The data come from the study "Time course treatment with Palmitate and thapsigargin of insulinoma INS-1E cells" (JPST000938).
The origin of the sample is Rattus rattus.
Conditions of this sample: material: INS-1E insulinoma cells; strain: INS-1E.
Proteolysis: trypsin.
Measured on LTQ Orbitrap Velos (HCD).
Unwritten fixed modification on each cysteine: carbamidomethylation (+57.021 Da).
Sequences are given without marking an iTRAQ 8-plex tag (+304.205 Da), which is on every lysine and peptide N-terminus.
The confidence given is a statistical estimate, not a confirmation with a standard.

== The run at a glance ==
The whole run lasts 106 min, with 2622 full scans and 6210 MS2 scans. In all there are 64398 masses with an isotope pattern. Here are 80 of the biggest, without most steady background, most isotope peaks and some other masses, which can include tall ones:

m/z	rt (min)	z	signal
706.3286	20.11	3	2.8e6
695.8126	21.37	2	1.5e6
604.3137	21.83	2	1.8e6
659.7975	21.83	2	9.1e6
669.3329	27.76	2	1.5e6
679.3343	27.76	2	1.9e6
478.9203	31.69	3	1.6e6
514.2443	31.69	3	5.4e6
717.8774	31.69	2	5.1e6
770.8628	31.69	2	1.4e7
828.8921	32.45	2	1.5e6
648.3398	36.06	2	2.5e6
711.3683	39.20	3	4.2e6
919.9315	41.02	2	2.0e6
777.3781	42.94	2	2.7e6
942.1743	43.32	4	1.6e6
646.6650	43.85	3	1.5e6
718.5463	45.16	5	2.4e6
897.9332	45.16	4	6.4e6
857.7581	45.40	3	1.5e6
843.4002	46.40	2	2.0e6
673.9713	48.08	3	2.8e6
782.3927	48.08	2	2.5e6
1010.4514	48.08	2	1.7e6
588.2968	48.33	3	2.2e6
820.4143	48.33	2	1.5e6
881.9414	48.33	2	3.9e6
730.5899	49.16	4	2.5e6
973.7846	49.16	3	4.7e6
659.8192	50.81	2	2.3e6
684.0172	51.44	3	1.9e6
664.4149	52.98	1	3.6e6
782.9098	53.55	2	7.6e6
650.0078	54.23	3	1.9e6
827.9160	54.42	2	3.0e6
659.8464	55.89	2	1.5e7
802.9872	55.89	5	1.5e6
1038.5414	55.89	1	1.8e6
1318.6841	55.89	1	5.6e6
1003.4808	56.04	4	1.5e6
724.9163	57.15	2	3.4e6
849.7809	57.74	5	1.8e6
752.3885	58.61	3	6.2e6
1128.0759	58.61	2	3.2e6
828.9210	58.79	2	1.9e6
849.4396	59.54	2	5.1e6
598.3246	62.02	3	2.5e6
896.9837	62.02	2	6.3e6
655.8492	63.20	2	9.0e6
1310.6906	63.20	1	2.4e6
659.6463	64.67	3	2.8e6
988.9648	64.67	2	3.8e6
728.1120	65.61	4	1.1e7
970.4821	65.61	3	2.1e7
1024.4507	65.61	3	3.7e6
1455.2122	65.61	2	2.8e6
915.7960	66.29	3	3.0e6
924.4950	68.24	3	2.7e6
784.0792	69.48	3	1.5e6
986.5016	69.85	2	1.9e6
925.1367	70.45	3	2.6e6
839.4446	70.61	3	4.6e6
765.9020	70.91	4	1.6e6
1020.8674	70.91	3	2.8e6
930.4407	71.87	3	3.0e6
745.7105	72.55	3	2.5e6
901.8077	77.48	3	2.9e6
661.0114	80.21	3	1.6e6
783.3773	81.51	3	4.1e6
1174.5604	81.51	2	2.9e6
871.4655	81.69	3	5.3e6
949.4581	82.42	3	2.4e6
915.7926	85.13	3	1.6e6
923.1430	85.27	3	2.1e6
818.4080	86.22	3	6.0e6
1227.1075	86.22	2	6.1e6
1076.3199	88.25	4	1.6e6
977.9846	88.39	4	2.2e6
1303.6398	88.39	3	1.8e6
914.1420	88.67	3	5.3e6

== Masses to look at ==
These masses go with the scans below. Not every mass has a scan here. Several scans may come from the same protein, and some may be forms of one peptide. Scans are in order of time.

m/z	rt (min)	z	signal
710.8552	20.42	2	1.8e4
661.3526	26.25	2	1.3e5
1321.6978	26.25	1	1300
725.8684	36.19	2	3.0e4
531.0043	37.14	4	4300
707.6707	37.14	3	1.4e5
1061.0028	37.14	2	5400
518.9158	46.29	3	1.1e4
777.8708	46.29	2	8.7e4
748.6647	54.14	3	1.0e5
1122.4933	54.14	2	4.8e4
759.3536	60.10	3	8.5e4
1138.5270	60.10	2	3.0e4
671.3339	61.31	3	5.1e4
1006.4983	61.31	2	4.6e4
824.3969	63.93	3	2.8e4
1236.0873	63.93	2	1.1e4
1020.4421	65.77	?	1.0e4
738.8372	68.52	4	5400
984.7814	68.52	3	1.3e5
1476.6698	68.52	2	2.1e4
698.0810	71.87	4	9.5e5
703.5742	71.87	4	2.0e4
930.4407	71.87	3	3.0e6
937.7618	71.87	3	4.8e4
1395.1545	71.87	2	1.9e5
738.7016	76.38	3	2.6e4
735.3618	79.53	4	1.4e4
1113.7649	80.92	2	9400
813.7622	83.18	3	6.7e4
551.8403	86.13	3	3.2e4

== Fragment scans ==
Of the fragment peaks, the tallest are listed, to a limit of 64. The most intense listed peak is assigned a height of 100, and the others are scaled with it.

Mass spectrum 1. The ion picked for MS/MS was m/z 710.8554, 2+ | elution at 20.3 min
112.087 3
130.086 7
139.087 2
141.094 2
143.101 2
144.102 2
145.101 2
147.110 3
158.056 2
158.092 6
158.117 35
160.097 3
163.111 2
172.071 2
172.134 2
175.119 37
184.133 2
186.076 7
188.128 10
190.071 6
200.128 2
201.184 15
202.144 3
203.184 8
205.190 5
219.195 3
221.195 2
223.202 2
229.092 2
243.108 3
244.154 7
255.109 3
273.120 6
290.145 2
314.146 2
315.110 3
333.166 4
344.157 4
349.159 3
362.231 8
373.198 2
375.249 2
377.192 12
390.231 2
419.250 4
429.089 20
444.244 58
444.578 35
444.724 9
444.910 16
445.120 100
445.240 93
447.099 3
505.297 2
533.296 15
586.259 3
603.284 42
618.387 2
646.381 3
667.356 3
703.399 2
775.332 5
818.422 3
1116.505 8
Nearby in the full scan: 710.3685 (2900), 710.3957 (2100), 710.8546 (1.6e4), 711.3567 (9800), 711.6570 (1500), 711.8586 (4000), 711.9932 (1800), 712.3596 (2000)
Possible peptides:
* GGNIGDGGGAADR - 99%
Peak labels: y7 at 603.284, y1 at 175.119, b3 at 533.296, b1 at 362.231, y1-17 at 158.092, y2-17 at 273.120, y9 at 775.332, y3-17 at 344.157, b2 at 419.250, int GGGA at 243.108, b4 at 646.381, imm R-17 at 112.087, b6 at 818.422, y7-17 at 586.259, a3 at 505.297, a4 at 618.387, int GGG at 172.071, b5 at 703.399, y2 at 290.145

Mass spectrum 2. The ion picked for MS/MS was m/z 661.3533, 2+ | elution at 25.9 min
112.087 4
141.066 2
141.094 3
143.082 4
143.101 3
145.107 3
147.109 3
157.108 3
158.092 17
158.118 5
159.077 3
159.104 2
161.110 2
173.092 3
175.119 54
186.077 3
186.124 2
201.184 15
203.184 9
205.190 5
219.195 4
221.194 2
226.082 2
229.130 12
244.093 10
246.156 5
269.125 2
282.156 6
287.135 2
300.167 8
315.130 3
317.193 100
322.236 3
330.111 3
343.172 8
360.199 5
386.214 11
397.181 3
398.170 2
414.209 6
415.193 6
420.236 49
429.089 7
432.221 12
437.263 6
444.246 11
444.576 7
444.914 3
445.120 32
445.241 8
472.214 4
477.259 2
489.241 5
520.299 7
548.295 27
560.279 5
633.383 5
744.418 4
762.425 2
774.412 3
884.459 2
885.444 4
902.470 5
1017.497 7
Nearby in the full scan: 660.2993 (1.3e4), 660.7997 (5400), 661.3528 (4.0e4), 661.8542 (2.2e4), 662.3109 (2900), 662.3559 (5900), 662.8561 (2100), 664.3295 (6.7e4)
Possible peptides:
* DQITAGN[+0.9840]AAR - 99%
Peak labels: y3 at 317.193, y1 at 175.119, b1 at 420.236, b2 at 548.295, y1-17 at 158.092, y2-17 at 229.130, y4 at 432.221, int AGN[+0.9840] at 244.093, y3-17 at 300.167, a2 at 520.299, y4-18 at 414.209, y4-17 at 415.193, y2 at 246.156, y9 at 902.470, a3 at 633.383, y6 at 560.279, y5 at 489.241, y9-17 at 885.444, imm R-17 at 112.087, y5-17 at 472.214, b4-18 at 744.418, int AA at 143.082, y8 at 774.412, int TA at 173.092, y1-18 at 157.108, int AGN[+0.9840]A at 315.130, y9-18 at 884.459, b4 at 762.425

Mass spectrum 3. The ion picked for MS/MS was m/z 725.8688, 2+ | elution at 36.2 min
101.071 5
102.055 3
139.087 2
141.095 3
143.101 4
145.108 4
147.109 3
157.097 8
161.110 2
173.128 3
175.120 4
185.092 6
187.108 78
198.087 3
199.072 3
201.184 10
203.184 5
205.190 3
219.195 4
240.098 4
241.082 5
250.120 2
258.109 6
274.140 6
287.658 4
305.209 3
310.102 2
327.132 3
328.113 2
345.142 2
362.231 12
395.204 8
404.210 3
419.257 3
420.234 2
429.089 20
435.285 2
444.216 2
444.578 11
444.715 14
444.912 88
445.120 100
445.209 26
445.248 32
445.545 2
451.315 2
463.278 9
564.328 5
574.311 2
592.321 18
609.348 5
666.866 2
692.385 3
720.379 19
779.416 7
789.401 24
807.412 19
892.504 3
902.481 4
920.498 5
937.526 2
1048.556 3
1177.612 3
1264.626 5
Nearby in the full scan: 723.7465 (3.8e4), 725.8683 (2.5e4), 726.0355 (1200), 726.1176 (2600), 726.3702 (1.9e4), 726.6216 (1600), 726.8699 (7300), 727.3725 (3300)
Possible peptides:
* GTEQSLQESPA - 99%
Peak labels: y2 at 187.108, b5-18 at 789.401, b5 at 807.412, b4 at 720.379, b3 at 592.321, b1 at 362.231, b2 at 463.278, a5 at 779.416, y3 at 274.140, b6 at 920.498, imm Q at 101.071, a3 at 564.328, b9 at 1264.626, b6-18 at 902.481, a4 at 692.385, a6 at 892.504, b7 at 1048.556, int EQS-18 at 327.132, b8 at 1177.612, imm E at 102.055, cleaved tag at 305.209, b3-18 at 574.311, a2 at 435.285, int EQS at 345.142

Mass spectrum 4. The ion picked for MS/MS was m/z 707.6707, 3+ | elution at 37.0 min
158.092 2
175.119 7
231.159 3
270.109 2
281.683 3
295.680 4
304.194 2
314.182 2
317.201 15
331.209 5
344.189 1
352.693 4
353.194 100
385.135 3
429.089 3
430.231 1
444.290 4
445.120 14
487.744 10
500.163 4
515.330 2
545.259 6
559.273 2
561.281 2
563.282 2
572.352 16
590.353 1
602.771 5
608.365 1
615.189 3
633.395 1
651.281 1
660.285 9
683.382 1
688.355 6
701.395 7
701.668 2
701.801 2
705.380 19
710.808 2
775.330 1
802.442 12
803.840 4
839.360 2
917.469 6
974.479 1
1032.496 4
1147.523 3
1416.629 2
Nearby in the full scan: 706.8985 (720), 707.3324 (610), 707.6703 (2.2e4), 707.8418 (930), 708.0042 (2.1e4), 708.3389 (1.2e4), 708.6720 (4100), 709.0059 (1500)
Possible peptides:
* REDPGDDDDTEGAIGVR - 99%
Peak labels: b3(2+) at 353.194, b3 at 705.380, y6 at 572.352, b4 at 802.442, b6(2+) at 487.744, b9(2+) at 660.285, y7 at 701.395, y1 at 175.119, y9 at 917.469, b7(2+) at 545.259, b3-17 at 688.355, b8(2+) at 602.771, y3 at 331.209, y10 at 1032.496, b2(2+) at 295.680, y4 at 444.290, b12(2+) at 803.840, int PGDDD at 500.163, int PGDDDD at 615.189, y11 at 1147.523, int DPGD at 385.135, b1(2+) at 231.159, precursor-18(3+) at 701.668, int DPG at 270.109, y3-17 at 314.182, y5 at 515.330, b13(2+) at 839.360, y1-17 at 158.092, y14 at 1416.629, b10-18(2+) at 701.801, b10(2+) at 710.808, b11(2+) at 775.330, b5(2+) at 430.231, y7-18 at 683.382, b3-18(2+) at 344.189, b9-18(2+) at 651.281, b2 at 590.353, b6 at 974.479

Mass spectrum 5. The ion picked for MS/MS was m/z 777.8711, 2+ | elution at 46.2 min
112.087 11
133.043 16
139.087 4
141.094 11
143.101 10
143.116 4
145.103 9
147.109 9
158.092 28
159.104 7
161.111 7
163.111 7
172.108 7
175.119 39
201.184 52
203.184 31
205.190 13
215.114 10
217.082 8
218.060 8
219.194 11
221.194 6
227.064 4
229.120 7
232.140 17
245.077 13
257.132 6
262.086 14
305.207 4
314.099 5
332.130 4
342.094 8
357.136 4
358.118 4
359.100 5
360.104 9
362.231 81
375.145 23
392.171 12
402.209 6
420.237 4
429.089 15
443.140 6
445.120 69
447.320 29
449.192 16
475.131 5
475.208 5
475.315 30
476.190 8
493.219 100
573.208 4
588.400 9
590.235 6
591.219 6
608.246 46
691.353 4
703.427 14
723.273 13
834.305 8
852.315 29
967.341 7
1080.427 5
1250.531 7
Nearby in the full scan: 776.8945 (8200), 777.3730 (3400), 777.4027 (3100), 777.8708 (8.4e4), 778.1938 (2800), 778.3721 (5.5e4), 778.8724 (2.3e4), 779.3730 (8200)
Possible peptides:
* GLLDEDDTCGR - 99%
Peak labels: y4 at 493.219, b1 at 362.231, y5 at 608.246, y1 at 175.119, b2 at 475.315, y7 at 852.315, a2 at 447.320, y1-17 at 158.092, y3-17 at 375.145, y2 at 232.140, imm C(cam) at 133.043, b4 at 703.427, int TC at 262.086, int DE at 245.077, y6 at 723.273, y3 at 392.171, imm R-17 at 112.087, y2-17 at 215.114, b3 at 588.400, int DED at 360.104, int CG at 218.060, int DED-18 at 342.094, int DT at 217.082, y7-18 at 834.305, y4-17 at 476.190, y8 at 967.341, int LD at 229.120, y5-17 at 591.219, y5-18 at 590.235, y4-18 at 475.208, y9 at 1080.427, int DEDD at 475.131, cleaved tag at 305.207, int DE-18 at 227.064

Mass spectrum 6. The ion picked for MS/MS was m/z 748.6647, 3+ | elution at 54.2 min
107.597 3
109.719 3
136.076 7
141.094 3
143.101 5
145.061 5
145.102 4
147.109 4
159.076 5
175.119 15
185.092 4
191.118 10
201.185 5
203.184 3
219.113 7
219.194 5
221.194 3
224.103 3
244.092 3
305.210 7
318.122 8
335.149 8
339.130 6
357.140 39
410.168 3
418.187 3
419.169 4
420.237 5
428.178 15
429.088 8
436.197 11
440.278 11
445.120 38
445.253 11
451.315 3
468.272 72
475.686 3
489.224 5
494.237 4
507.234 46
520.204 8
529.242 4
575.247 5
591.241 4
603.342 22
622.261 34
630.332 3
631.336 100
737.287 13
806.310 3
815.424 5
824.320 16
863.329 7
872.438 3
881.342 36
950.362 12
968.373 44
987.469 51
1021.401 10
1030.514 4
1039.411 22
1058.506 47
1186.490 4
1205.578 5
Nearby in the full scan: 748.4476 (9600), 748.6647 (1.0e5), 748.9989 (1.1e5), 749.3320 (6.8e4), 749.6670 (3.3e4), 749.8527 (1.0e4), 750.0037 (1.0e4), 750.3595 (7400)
Possible peptides:
* YYPSGDAFASGSDDATCR - 99%
Peak labels: b2 at 631.336, b1 at 468.272, b6 at 987.469, b7 at 1058.506, y4 at 507.234, y9 at 968.373, int PSGD at 357.140, y8 at 881.342, y5 at 622.261, a2 at 603.342, y10 at 1039.411, y7 at 824.320, y1 at 175.119, int PSGDA at 428.178, y6 at 737.287, y9-18 at 950.362, y3 at 436.197, a1 at 440.278, int AF-28 at 191.118, y10-18 at 1021.401, y2-17 at 318.122, y10(2+) at 520.204, y2 at 335.149, imm Y at 136.076, int AF at 219.113, y8-18 at 863.329, cleaved tag at 305.210, int AS at 159.076, int SG at 145.061, b4 at 815.424, y4-18 at 489.224, b8 at 1205.578, int PSGDAF at 575.247, a7 at 1030.514, y3-17 at 419.169, int PS at 185.092, y7-18 at 806.310, y3-18 at 418.187, y9-18(2+) at 475.686, b5 at 872.438, int GDA at 244.092

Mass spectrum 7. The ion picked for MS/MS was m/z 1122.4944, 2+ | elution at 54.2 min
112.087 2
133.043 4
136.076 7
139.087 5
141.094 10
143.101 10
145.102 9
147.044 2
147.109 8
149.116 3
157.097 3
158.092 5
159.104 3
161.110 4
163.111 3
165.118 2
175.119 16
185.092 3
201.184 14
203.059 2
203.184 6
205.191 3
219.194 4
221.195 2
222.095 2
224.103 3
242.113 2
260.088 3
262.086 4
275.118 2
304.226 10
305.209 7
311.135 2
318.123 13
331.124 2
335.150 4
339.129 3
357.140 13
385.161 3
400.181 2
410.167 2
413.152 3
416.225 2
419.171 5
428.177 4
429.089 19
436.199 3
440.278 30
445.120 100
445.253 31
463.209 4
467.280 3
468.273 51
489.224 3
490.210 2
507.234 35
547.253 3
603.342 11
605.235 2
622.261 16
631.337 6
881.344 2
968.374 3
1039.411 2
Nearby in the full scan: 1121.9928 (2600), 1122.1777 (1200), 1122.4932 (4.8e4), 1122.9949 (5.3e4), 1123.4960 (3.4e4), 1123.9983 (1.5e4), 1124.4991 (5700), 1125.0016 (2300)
Same neutral mass as scan 6, at another charge and at about the same time. The peaks in common include scan 6's y1, y2, y3, y4, y5, y8, y9 and y10.
Possible peptides:
* YYPSGDAFASGSDDATCR - 99%
Peak labels: b1 at 468.273, y4 at 507.234, a1 at 440.278, y5 at 622.261, y1 at 175.119, y2-17 at 318.123, int PSGD at 357.140, a2 at 603.342, cleaved tag at 305.209, imm Y at 136.076, b2 at 631.337, y1-17 at 158.092, y3-17 at 419.171, int PSGDA at 428.177, y2 at 335.150, imm C(cam) at 133.043, y3 at 436.199, y4-18 at 489.224, y9 at 968.374, int PSG-18 at 224.103, int SGD at 260.088, y10 at 1039.411, int SGDA at 331.124, y4-17 at 490.210, int PSG at 242.113, y8 at 881.344, imm R-17 at 112.087, y5-17 at 605.235

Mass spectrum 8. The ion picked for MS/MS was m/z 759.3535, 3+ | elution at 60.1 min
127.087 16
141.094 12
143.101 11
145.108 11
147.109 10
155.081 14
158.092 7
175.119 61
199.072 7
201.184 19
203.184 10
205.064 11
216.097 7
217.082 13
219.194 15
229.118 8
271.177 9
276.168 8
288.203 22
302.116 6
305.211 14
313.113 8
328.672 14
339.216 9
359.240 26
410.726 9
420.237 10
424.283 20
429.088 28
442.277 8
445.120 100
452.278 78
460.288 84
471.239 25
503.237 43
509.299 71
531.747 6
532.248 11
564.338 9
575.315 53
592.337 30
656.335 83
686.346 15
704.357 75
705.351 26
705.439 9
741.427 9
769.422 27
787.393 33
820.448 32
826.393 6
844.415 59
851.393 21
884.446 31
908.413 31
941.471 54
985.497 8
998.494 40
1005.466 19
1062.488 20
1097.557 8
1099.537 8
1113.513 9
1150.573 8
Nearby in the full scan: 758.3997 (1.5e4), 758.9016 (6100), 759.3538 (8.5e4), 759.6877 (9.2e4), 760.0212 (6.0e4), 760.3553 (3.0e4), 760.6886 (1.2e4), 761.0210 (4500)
Possible peptides:
* FGM[+15.9949]LDTNDGPGM[+15.9949]EDTALR - 99%
Peak labels: y4 at 460.288, b3 at 656.335, b1 at 452.278, y6 at 704.357, b2 at 509.299, y1 at 175.119, y8-64 at 844.415, y9-64 at 941.471, y5 at 575.315, y9(2+) at 503.237, y10-64 at 998.494, y7-64 at 787.393, b5-64 at 820.448, b5 at 884.446, y8 at 908.413, b3-64 at 592.337, b4 at 769.422, y3 at 359.240, y6 iso1 at 705.351, y9-64(2+) at 471.239, y2 at 288.203, y7 at 851.393, a1 at 424.283, y10 at 1062.488, y9 at 1005.466, int GP-28 at 127.087, y6-18 at 686.346, int GP at 155.081, cleaved tag at 305.211, int DT at 217.082, int GM[+15.9949] at 205.064, y11-64 at 1113.513, y2-17 at 271.177, a4 at 741.427, int LD at 229.118, b7 at 1099.537, y4-18 at 442.277, b8-64 at 1150.573, b6 at 985.497, y1-17 at 158.092, int TN at 216.097, int DT-18 at 199.072, int PGM[+15.9949] at 302.116, y10(2+) at 531.747

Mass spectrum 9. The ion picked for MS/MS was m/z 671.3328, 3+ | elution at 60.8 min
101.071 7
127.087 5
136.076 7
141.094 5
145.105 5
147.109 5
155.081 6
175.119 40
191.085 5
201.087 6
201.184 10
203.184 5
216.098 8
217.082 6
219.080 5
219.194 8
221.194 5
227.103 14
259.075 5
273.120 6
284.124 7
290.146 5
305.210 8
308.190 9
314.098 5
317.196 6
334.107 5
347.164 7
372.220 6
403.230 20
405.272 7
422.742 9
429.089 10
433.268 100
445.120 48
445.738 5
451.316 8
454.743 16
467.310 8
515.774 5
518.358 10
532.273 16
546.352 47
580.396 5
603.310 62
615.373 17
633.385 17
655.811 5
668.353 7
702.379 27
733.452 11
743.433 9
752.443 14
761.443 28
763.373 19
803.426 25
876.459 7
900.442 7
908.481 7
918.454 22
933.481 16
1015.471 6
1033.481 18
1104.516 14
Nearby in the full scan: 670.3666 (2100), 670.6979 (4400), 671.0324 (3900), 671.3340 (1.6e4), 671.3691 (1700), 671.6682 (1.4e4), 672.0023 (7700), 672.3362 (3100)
Possible peptides:
* QISQM[+15.9949]ADDTVAELDR - 99%
Peak labels: b1 at 433.268, y5 at 603.310, b2 at 546.352, y1 at 175.119, b4 at 761.443, y6 at 702.379, y7 at 803.426, y8 at 918.454, y3 at 403.230, y9 at 1033.481, b3 at 633.385, b3-18 at 615.373, y4 at 532.273, y10 at 1104.516, a4 at 733.452, a2 at 518.358, b4-18 at 743.433, int SQ at 216.098, cleaved tag at 305.210, y8-18 at 900.442, a1 at 405.272, imm Q at 101.071, b5 at 908.481, int DT at 217.082, y2-17 at 273.120, y9-18 at 1015.471, int AE at 201.087, int M[+15.9949]A at 219.080, y2 at 290.146, int M[+15.9949]A-28 at 191.085, int M[+15.9949]AD at 334.107

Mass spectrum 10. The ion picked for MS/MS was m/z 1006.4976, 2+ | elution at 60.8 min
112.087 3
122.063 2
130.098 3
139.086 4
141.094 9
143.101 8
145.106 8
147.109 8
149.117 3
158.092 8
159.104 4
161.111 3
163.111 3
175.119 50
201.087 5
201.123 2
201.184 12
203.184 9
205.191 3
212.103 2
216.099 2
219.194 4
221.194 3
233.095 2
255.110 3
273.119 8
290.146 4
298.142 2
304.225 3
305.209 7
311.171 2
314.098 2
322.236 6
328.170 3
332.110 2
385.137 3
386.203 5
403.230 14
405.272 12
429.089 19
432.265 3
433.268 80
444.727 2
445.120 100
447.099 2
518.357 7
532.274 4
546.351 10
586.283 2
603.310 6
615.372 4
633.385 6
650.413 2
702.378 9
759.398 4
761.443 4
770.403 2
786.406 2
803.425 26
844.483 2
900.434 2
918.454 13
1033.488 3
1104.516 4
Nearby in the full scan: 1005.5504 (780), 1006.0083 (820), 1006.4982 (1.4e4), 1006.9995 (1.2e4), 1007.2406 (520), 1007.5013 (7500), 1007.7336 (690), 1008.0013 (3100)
Same neutral mass as scan 9, at another charge and at about the same time. The peaks in common include that scan's y3, y4, y5, y6, y7, y8, y9 and y10.
Possible peptides:
* QISQM[+15.9949]ADDTVAELDR - 99%
Peak labels: b1 at 433.268, y1 at 175.119, y7 at 803.425, y3 at 403.230, y8 at 918.454, a1 at 405.272, b2 at 546.351, y6 at 702.378, y2-17 at 273.119, y1-17 at 158.092, a2 at 518.357, cleaved tag at 305.209, y5 at 603.310, b3 at 633.385, int AE at 201.087, y3-17 at 386.203, b3-18 at 615.372, y2 at 290.146, y4 at 532.274, b4 at 761.443, y10 at 1104.516, imm R-17 at 112.087, y9 at 1033.488, y5-17 at 586.283, int SQ at 216.099, int IS at 201.123, y7-17 at 786.406, int DDT-18 at 314.098, int DDT at 332.110, y8-18 at 900.434, b5-64 at 844.483

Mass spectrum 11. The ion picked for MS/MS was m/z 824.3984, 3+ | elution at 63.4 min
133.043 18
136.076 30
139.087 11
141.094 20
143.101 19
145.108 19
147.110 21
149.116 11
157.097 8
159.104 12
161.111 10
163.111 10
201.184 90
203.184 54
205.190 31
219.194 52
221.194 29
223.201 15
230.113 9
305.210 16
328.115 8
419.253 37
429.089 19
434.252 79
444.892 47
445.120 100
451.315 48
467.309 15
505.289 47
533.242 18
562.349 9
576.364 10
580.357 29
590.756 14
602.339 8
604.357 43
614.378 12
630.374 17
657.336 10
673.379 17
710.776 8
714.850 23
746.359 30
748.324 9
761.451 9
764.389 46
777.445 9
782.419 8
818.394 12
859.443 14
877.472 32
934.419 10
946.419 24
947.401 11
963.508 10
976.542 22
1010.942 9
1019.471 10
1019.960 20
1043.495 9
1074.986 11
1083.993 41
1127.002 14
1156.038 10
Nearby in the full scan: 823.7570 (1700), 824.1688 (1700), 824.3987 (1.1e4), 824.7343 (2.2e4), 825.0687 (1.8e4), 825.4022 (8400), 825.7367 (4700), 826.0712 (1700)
Possible peptides:
* EAVCIVLSDDTCSDEK with a sodium ion in place of a proton (+21.982 Da) (unlocalised) - 90%
Peak labels: b1 at 434.252, y1 at 451.315, b2 at 505.289, b4 at 764.389, b3 at 604.357, b5 at 877.472, y2 at 580.357, b6 at 976.542, y15(2+) iso1 at 1019.960, imm C(cam) at 133.043, cleaved tag at 305.210, y7(2+) at 590.756, precursor-18(3+) at 818.394, y15(2+) at 1019.471, y13(2+) at 934.419, a3 at 576.364, y2-18 at 562.349, y10(2+) at 748.324, y6 at 1043.495, y4 at 782.419

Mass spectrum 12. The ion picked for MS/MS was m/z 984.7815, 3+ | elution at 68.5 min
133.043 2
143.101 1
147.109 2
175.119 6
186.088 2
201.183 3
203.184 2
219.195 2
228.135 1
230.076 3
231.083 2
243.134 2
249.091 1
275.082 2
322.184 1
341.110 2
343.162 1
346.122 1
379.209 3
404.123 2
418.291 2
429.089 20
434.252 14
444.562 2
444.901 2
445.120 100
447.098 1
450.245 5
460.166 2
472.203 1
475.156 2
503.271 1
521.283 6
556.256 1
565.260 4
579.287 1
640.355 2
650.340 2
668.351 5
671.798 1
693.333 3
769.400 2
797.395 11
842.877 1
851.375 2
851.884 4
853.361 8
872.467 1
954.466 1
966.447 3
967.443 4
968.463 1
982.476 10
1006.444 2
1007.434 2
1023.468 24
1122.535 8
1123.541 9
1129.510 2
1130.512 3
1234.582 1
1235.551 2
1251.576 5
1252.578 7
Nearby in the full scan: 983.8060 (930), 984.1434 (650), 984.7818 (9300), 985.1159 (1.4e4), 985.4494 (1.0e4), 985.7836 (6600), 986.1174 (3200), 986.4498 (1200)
Possible peptides:
* ESFEGQM[+15.9949]TEDNIEVGICNEAGFR - 99%
Peak labels: y9 at 1023.468, b1 at 434.252, b4 at 797.395, b6 at 982.476, y10 iso1 at 1123.541, y10 at 1122.535, y7 at 853.361, y11 iso1 at 1252.578, y1 at 175.119, b2 at 521.283, y11 at 1251.576, y4 at 450.245, b3 at 668.351, y3 at 379.209, y8 at 966.447, b7 iso1 at 1130.512, y6 at 693.333, b3-18 at 650.340, b7 at 1129.510, int CNE at 404.123, y9-17 at 1006.444, int CNEA at 475.156, a3 at 640.355, imm C(cam) at 133.043, int TEDN at 460.166, a4 at 769.400, y9-17 iso1 at 1007.434, b2-18 at 503.271, y5 at 579.287, int TED at 346.122, y2 at 322.184, int DNI at 343.162, int EDNI at 472.203

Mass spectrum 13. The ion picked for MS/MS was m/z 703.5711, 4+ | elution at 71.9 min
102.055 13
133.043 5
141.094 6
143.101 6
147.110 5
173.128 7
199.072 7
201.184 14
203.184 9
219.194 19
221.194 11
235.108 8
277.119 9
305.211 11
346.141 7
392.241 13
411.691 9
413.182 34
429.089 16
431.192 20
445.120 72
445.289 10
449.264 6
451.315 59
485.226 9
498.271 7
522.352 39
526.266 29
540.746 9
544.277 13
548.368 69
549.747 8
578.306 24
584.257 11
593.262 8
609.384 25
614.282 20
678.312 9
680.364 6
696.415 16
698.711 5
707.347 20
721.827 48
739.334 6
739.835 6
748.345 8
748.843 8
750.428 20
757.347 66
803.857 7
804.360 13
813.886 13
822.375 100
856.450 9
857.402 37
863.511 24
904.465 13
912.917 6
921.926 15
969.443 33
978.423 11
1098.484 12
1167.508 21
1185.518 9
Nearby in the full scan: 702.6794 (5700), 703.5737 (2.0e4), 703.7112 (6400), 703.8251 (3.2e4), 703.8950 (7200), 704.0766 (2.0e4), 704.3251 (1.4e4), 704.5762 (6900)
Possible peptides:
* SGEEDFESLASQFSDCSSAK, carrying a sodium ion in place of a proton (+21.982 Da) at an undetermined site - 90%
Peak labels: b5 at 822.375, y11(2+) at 757.347, y1 at 451.315, y10(2+) at 721.827, y2 at 522.352, y13(2+) at 857.402, b6 at 969.443, y3 at 609.384, b3 at 578.306, b8-18 at 1167.508, y8(2+) at 614.282, b4 at 707.347, y4 at 696.415, y14(2+) at 921.926, imm E at 102.055, y12(2+) at 813.886, b1 at 392.241, b5-18 at 804.360, b7 at 1098.484, cleaved tag at 305.211, b8 at 1185.518, y9(2+) at 678.312, y5 at 856.450, int FE at 277.119, y7(2+) at 540.746, y11-18(2+) iso1 at 748.843, int FS at 235.108, y11-18(2+) at 748.345, y14-18(2+) at 912.917, b2 at 449.264, imm C(cam) at 133.043

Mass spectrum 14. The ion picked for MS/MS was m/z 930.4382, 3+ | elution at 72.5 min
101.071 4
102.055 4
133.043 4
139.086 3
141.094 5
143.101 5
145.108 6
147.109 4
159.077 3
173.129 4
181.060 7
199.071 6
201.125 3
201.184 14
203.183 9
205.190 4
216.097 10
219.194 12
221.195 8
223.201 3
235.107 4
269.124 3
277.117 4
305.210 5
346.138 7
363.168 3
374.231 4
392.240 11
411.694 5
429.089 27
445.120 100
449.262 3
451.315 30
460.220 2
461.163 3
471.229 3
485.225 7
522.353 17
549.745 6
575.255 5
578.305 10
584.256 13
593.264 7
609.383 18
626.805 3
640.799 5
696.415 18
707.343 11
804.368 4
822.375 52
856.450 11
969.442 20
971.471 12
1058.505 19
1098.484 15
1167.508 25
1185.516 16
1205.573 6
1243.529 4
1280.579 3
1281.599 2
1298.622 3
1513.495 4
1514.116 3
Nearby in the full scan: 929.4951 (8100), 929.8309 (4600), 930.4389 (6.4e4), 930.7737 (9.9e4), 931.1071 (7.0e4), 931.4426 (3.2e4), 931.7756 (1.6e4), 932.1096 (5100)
Relative to scan 13, this peptide measures about 21.96 Da lighter. Recurring here: that scan's b6, b7, b8, y1, y2, y3, y4 and y5.
Possible peptides:
* SGEEDFESLASQFSDCSSAK - 99%
Peak labels: b5 at 822.375, y1 at 451.315, b8-18 at 1167.508, b6 at 969.442, y7 at 1058.505, y3 at 609.383, y4 at 696.415, y2 at 522.353, b8 at 1185.516, b7 at 1098.484, y6 at 971.471, y5 at 856.450, b1 at 392.240, b4 at 707.343, b3 at 578.305, int SQ at 216.097, y8 at 1205.573, cleaved tag at 305.210, imm E at 102.055, int FS at 235.107, b5-18 at 804.368, int SL-28 at 173.129, int FE at 277.117, imm C(cam) at 133.043, imm Q at 101.071, int SL at 201.125, int SQF at 363.168, int AS at 159.077, b9-18 at 1280.579, b2 at 449.262, b9-18 iso1 at 1281.599

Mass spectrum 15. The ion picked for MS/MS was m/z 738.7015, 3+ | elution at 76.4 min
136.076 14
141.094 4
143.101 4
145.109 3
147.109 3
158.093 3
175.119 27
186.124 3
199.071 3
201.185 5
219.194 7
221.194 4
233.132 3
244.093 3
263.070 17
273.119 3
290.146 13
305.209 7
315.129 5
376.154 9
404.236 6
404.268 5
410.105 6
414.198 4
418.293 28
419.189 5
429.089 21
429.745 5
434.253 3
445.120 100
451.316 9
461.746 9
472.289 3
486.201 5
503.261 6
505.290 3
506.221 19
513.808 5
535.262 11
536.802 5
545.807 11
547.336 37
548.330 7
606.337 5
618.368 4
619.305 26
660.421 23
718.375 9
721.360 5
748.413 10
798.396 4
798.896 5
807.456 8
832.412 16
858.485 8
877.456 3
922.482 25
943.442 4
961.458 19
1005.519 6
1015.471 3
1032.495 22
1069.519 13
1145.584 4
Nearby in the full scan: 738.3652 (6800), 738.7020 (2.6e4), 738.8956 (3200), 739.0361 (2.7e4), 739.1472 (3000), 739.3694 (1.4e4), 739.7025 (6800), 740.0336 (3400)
Possible peptides:
* LELM[+15.9949]DM[+15.9949]IAENVLSEDR - 99%
Peak labels: b2 at 547.336, b1 at 418.293, y1 at 175.119, y5 at 619.305, b5 at 922.482, b3 at 660.421, y9 at 1032.495, y8 at 961.458, y4 at 506.221, int M[+15.9949]D at 263.070, y7 at 832.412, y2 at 290.146, b6 at 1069.519, int LM[+15.9949]D at 376.154, y6 at 718.375, b4 at 807.456, b5-64 at 858.485, b2 iso1 at 548.330, cleaved tag at 305.209, int M[+15.9949]DM[+15.9949] at 410.105, b6-64 at 1005.519, int AEN at 315.129, y3 at 419.189, y10 at 1145.584, y8-18 at 943.442, int AENV at 414.198, int EN at 244.093, y1-17 at 158.093, y2-17 at 273.119, y9-17 at 1015.471

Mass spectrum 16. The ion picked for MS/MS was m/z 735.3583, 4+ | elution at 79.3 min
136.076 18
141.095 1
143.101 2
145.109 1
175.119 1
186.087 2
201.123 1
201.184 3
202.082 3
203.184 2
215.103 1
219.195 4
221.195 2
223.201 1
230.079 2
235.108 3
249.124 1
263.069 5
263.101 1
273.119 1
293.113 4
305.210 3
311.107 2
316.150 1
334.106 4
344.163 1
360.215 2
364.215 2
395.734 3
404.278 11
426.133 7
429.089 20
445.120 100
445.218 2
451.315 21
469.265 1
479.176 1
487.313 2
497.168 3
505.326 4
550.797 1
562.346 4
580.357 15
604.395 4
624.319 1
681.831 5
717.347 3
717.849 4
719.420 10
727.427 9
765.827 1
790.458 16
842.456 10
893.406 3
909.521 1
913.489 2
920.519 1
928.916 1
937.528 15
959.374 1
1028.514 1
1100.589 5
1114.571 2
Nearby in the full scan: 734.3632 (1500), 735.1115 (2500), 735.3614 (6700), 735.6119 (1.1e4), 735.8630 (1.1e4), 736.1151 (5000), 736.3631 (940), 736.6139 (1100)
Possible peptides:
* VTVDAFYM[+15.9949]DAYEVSNADFEK - 99%
Peak labels: y1 at 451.315, imm Y at 136.076, b5 at 790.458, y2 at 580.357, b6 at 937.528, b1 at 404.278, y4 at 842.456, b4 at 719.420, y3 at 727.427, int YM[+15.9949]D at 426.133, int M[+15.9949]D at 263.069, b7 at 1100.589, y2-18 at 562.346, b3 at 604.395, int YE at 293.113, int M[+15.9949]DA at 334.106, b2 at 505.326, int SN at 202.082, int AY at 235.108, cleaved tag at 305.210, int YM[+15.9949]DA at 497.168, y5 at 913.489, y7 at 1114.571, b2-18 at 487.313, int YM[+15.9949] at 311.107, int NA at 186.087, y3(2+) at 364.215, a6 at 909.521, int SNA at 273.119, int VD at 215.103, int DAYE at 479.176, int TV at 201.123, int TVD at 316.150, int DF at 263.101

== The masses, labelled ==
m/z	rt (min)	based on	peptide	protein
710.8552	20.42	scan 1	GGNIGDGGGAADR	Vcp
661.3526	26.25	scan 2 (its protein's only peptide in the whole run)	DQITAGN[+0.9840]AAR	Paics (rests on one peptide)
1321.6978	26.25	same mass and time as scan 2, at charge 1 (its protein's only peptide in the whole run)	DQITAGN[+0.9840]AAR	Paics (rests on one peptide)
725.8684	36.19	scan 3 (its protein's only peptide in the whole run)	GTEQSLQESPA	Afg3l1 (rests on one peptide)
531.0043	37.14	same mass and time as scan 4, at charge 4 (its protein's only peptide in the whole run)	REDPGDDDDTEGAIGVR	Ddx47 (rests on one peptide)
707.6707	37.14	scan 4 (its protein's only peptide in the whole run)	REDPGDDDDTEGAIGVR	Ddx47 (rests on one peptide)
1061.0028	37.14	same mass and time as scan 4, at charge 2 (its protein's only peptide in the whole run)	REDPGDDDDTEGAIGVR	Ddx47 (rests on one peptide)
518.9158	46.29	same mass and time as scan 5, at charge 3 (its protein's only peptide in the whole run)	GLLDEDDTCGR	Jup (rests on one peptide)
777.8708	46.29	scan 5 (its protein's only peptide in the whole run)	GLLDEDDTCGR	Jup (rests on one peptide)
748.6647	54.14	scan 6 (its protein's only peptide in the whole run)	YYPSGDAFASGSDDATCR	Gnb5 (rests on one peptide)
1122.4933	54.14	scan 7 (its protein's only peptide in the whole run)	YYPSGDAFASGSDDATCR	Gnb5 (rests on one peptide)
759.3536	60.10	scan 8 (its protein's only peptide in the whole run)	FGM[+15.9949]LDTNDGPGM[+15.9949]EDTALR	Mprip (rests on one peptide)
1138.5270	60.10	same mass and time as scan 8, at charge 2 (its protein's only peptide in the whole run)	FGM[+15.9949]LDTNDGPGM[+15.9949]EDTALR	Mprip (rests on one peptide)
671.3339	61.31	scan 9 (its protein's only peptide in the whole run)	QISQM[+15.9949]ADDTVAELDR	Mrrf (rests on one peptide)
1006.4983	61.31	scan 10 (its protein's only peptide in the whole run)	QISQM[+15.9949]ADDTVAELDR	Mrrf (rests on one peptide)
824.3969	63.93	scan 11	EAVCIVLSDDTCSDEK plus a sodium ion in place of a proton (+21.982 Da), site not determined	Vcp
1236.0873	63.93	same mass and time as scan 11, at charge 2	EAVCIVLSDDTCSDEK with a sodium ion in place of a proton (+21.982 Da) (unlocalised)	Vcp
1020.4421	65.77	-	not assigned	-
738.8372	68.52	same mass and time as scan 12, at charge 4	ESFEGQM[+15.9949]TEDNIEVGICNEAGFR	Psma2
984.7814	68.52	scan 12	ESFEGQM[+15.9949]TEDNIEVGICNEAGFR	Psma2
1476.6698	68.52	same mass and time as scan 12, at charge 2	ESFEGQM[+15.9949]TEDNIEVGICNEAGFR	Psma2
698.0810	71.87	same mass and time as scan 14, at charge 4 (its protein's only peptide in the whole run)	SGEEDFESLASQFSDCSSAK	Pin1 (rests on one peptide)
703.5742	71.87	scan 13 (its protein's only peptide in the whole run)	SGEEDFESLASQFSDCSSAK + a sodium ion in place of a proton (+21.982 Da) (site open)	Pin1 (rests on one peptide)
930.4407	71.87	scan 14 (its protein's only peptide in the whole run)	SGEEDFESLASQFSDCSSAK	Pin1 (rests on one peptide)
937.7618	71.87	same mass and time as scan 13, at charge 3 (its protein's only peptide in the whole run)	SGEEDFESLASQFSDCSSAK plus a sodium ion in place of a proton (+21.982 Da), site not determined	Pin1 (rests on one peptide)
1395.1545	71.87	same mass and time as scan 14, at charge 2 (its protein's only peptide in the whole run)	SGEEDFESLASQFSDCSSAK	Pin1 (rests on one peptide)
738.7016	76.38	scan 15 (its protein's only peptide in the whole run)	LELM[+15.9949]DM[+15.9949]IAENVLSEDR	Vps33a (rests on one peptide)
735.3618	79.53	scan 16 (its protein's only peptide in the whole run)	VTVDAFYM[+15.9949]DAYEVSNADFEK	Sumf1 (rests on one peptide)
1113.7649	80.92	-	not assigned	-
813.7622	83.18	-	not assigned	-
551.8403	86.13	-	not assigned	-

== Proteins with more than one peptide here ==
- Scans 1 and 11: 2 peptides of Transitional endoplasmic reticulum ATPase (Vcp, P46462, Rattus norvegicus). These scans cover residues 66-81 and 587-599 of its 806 residues.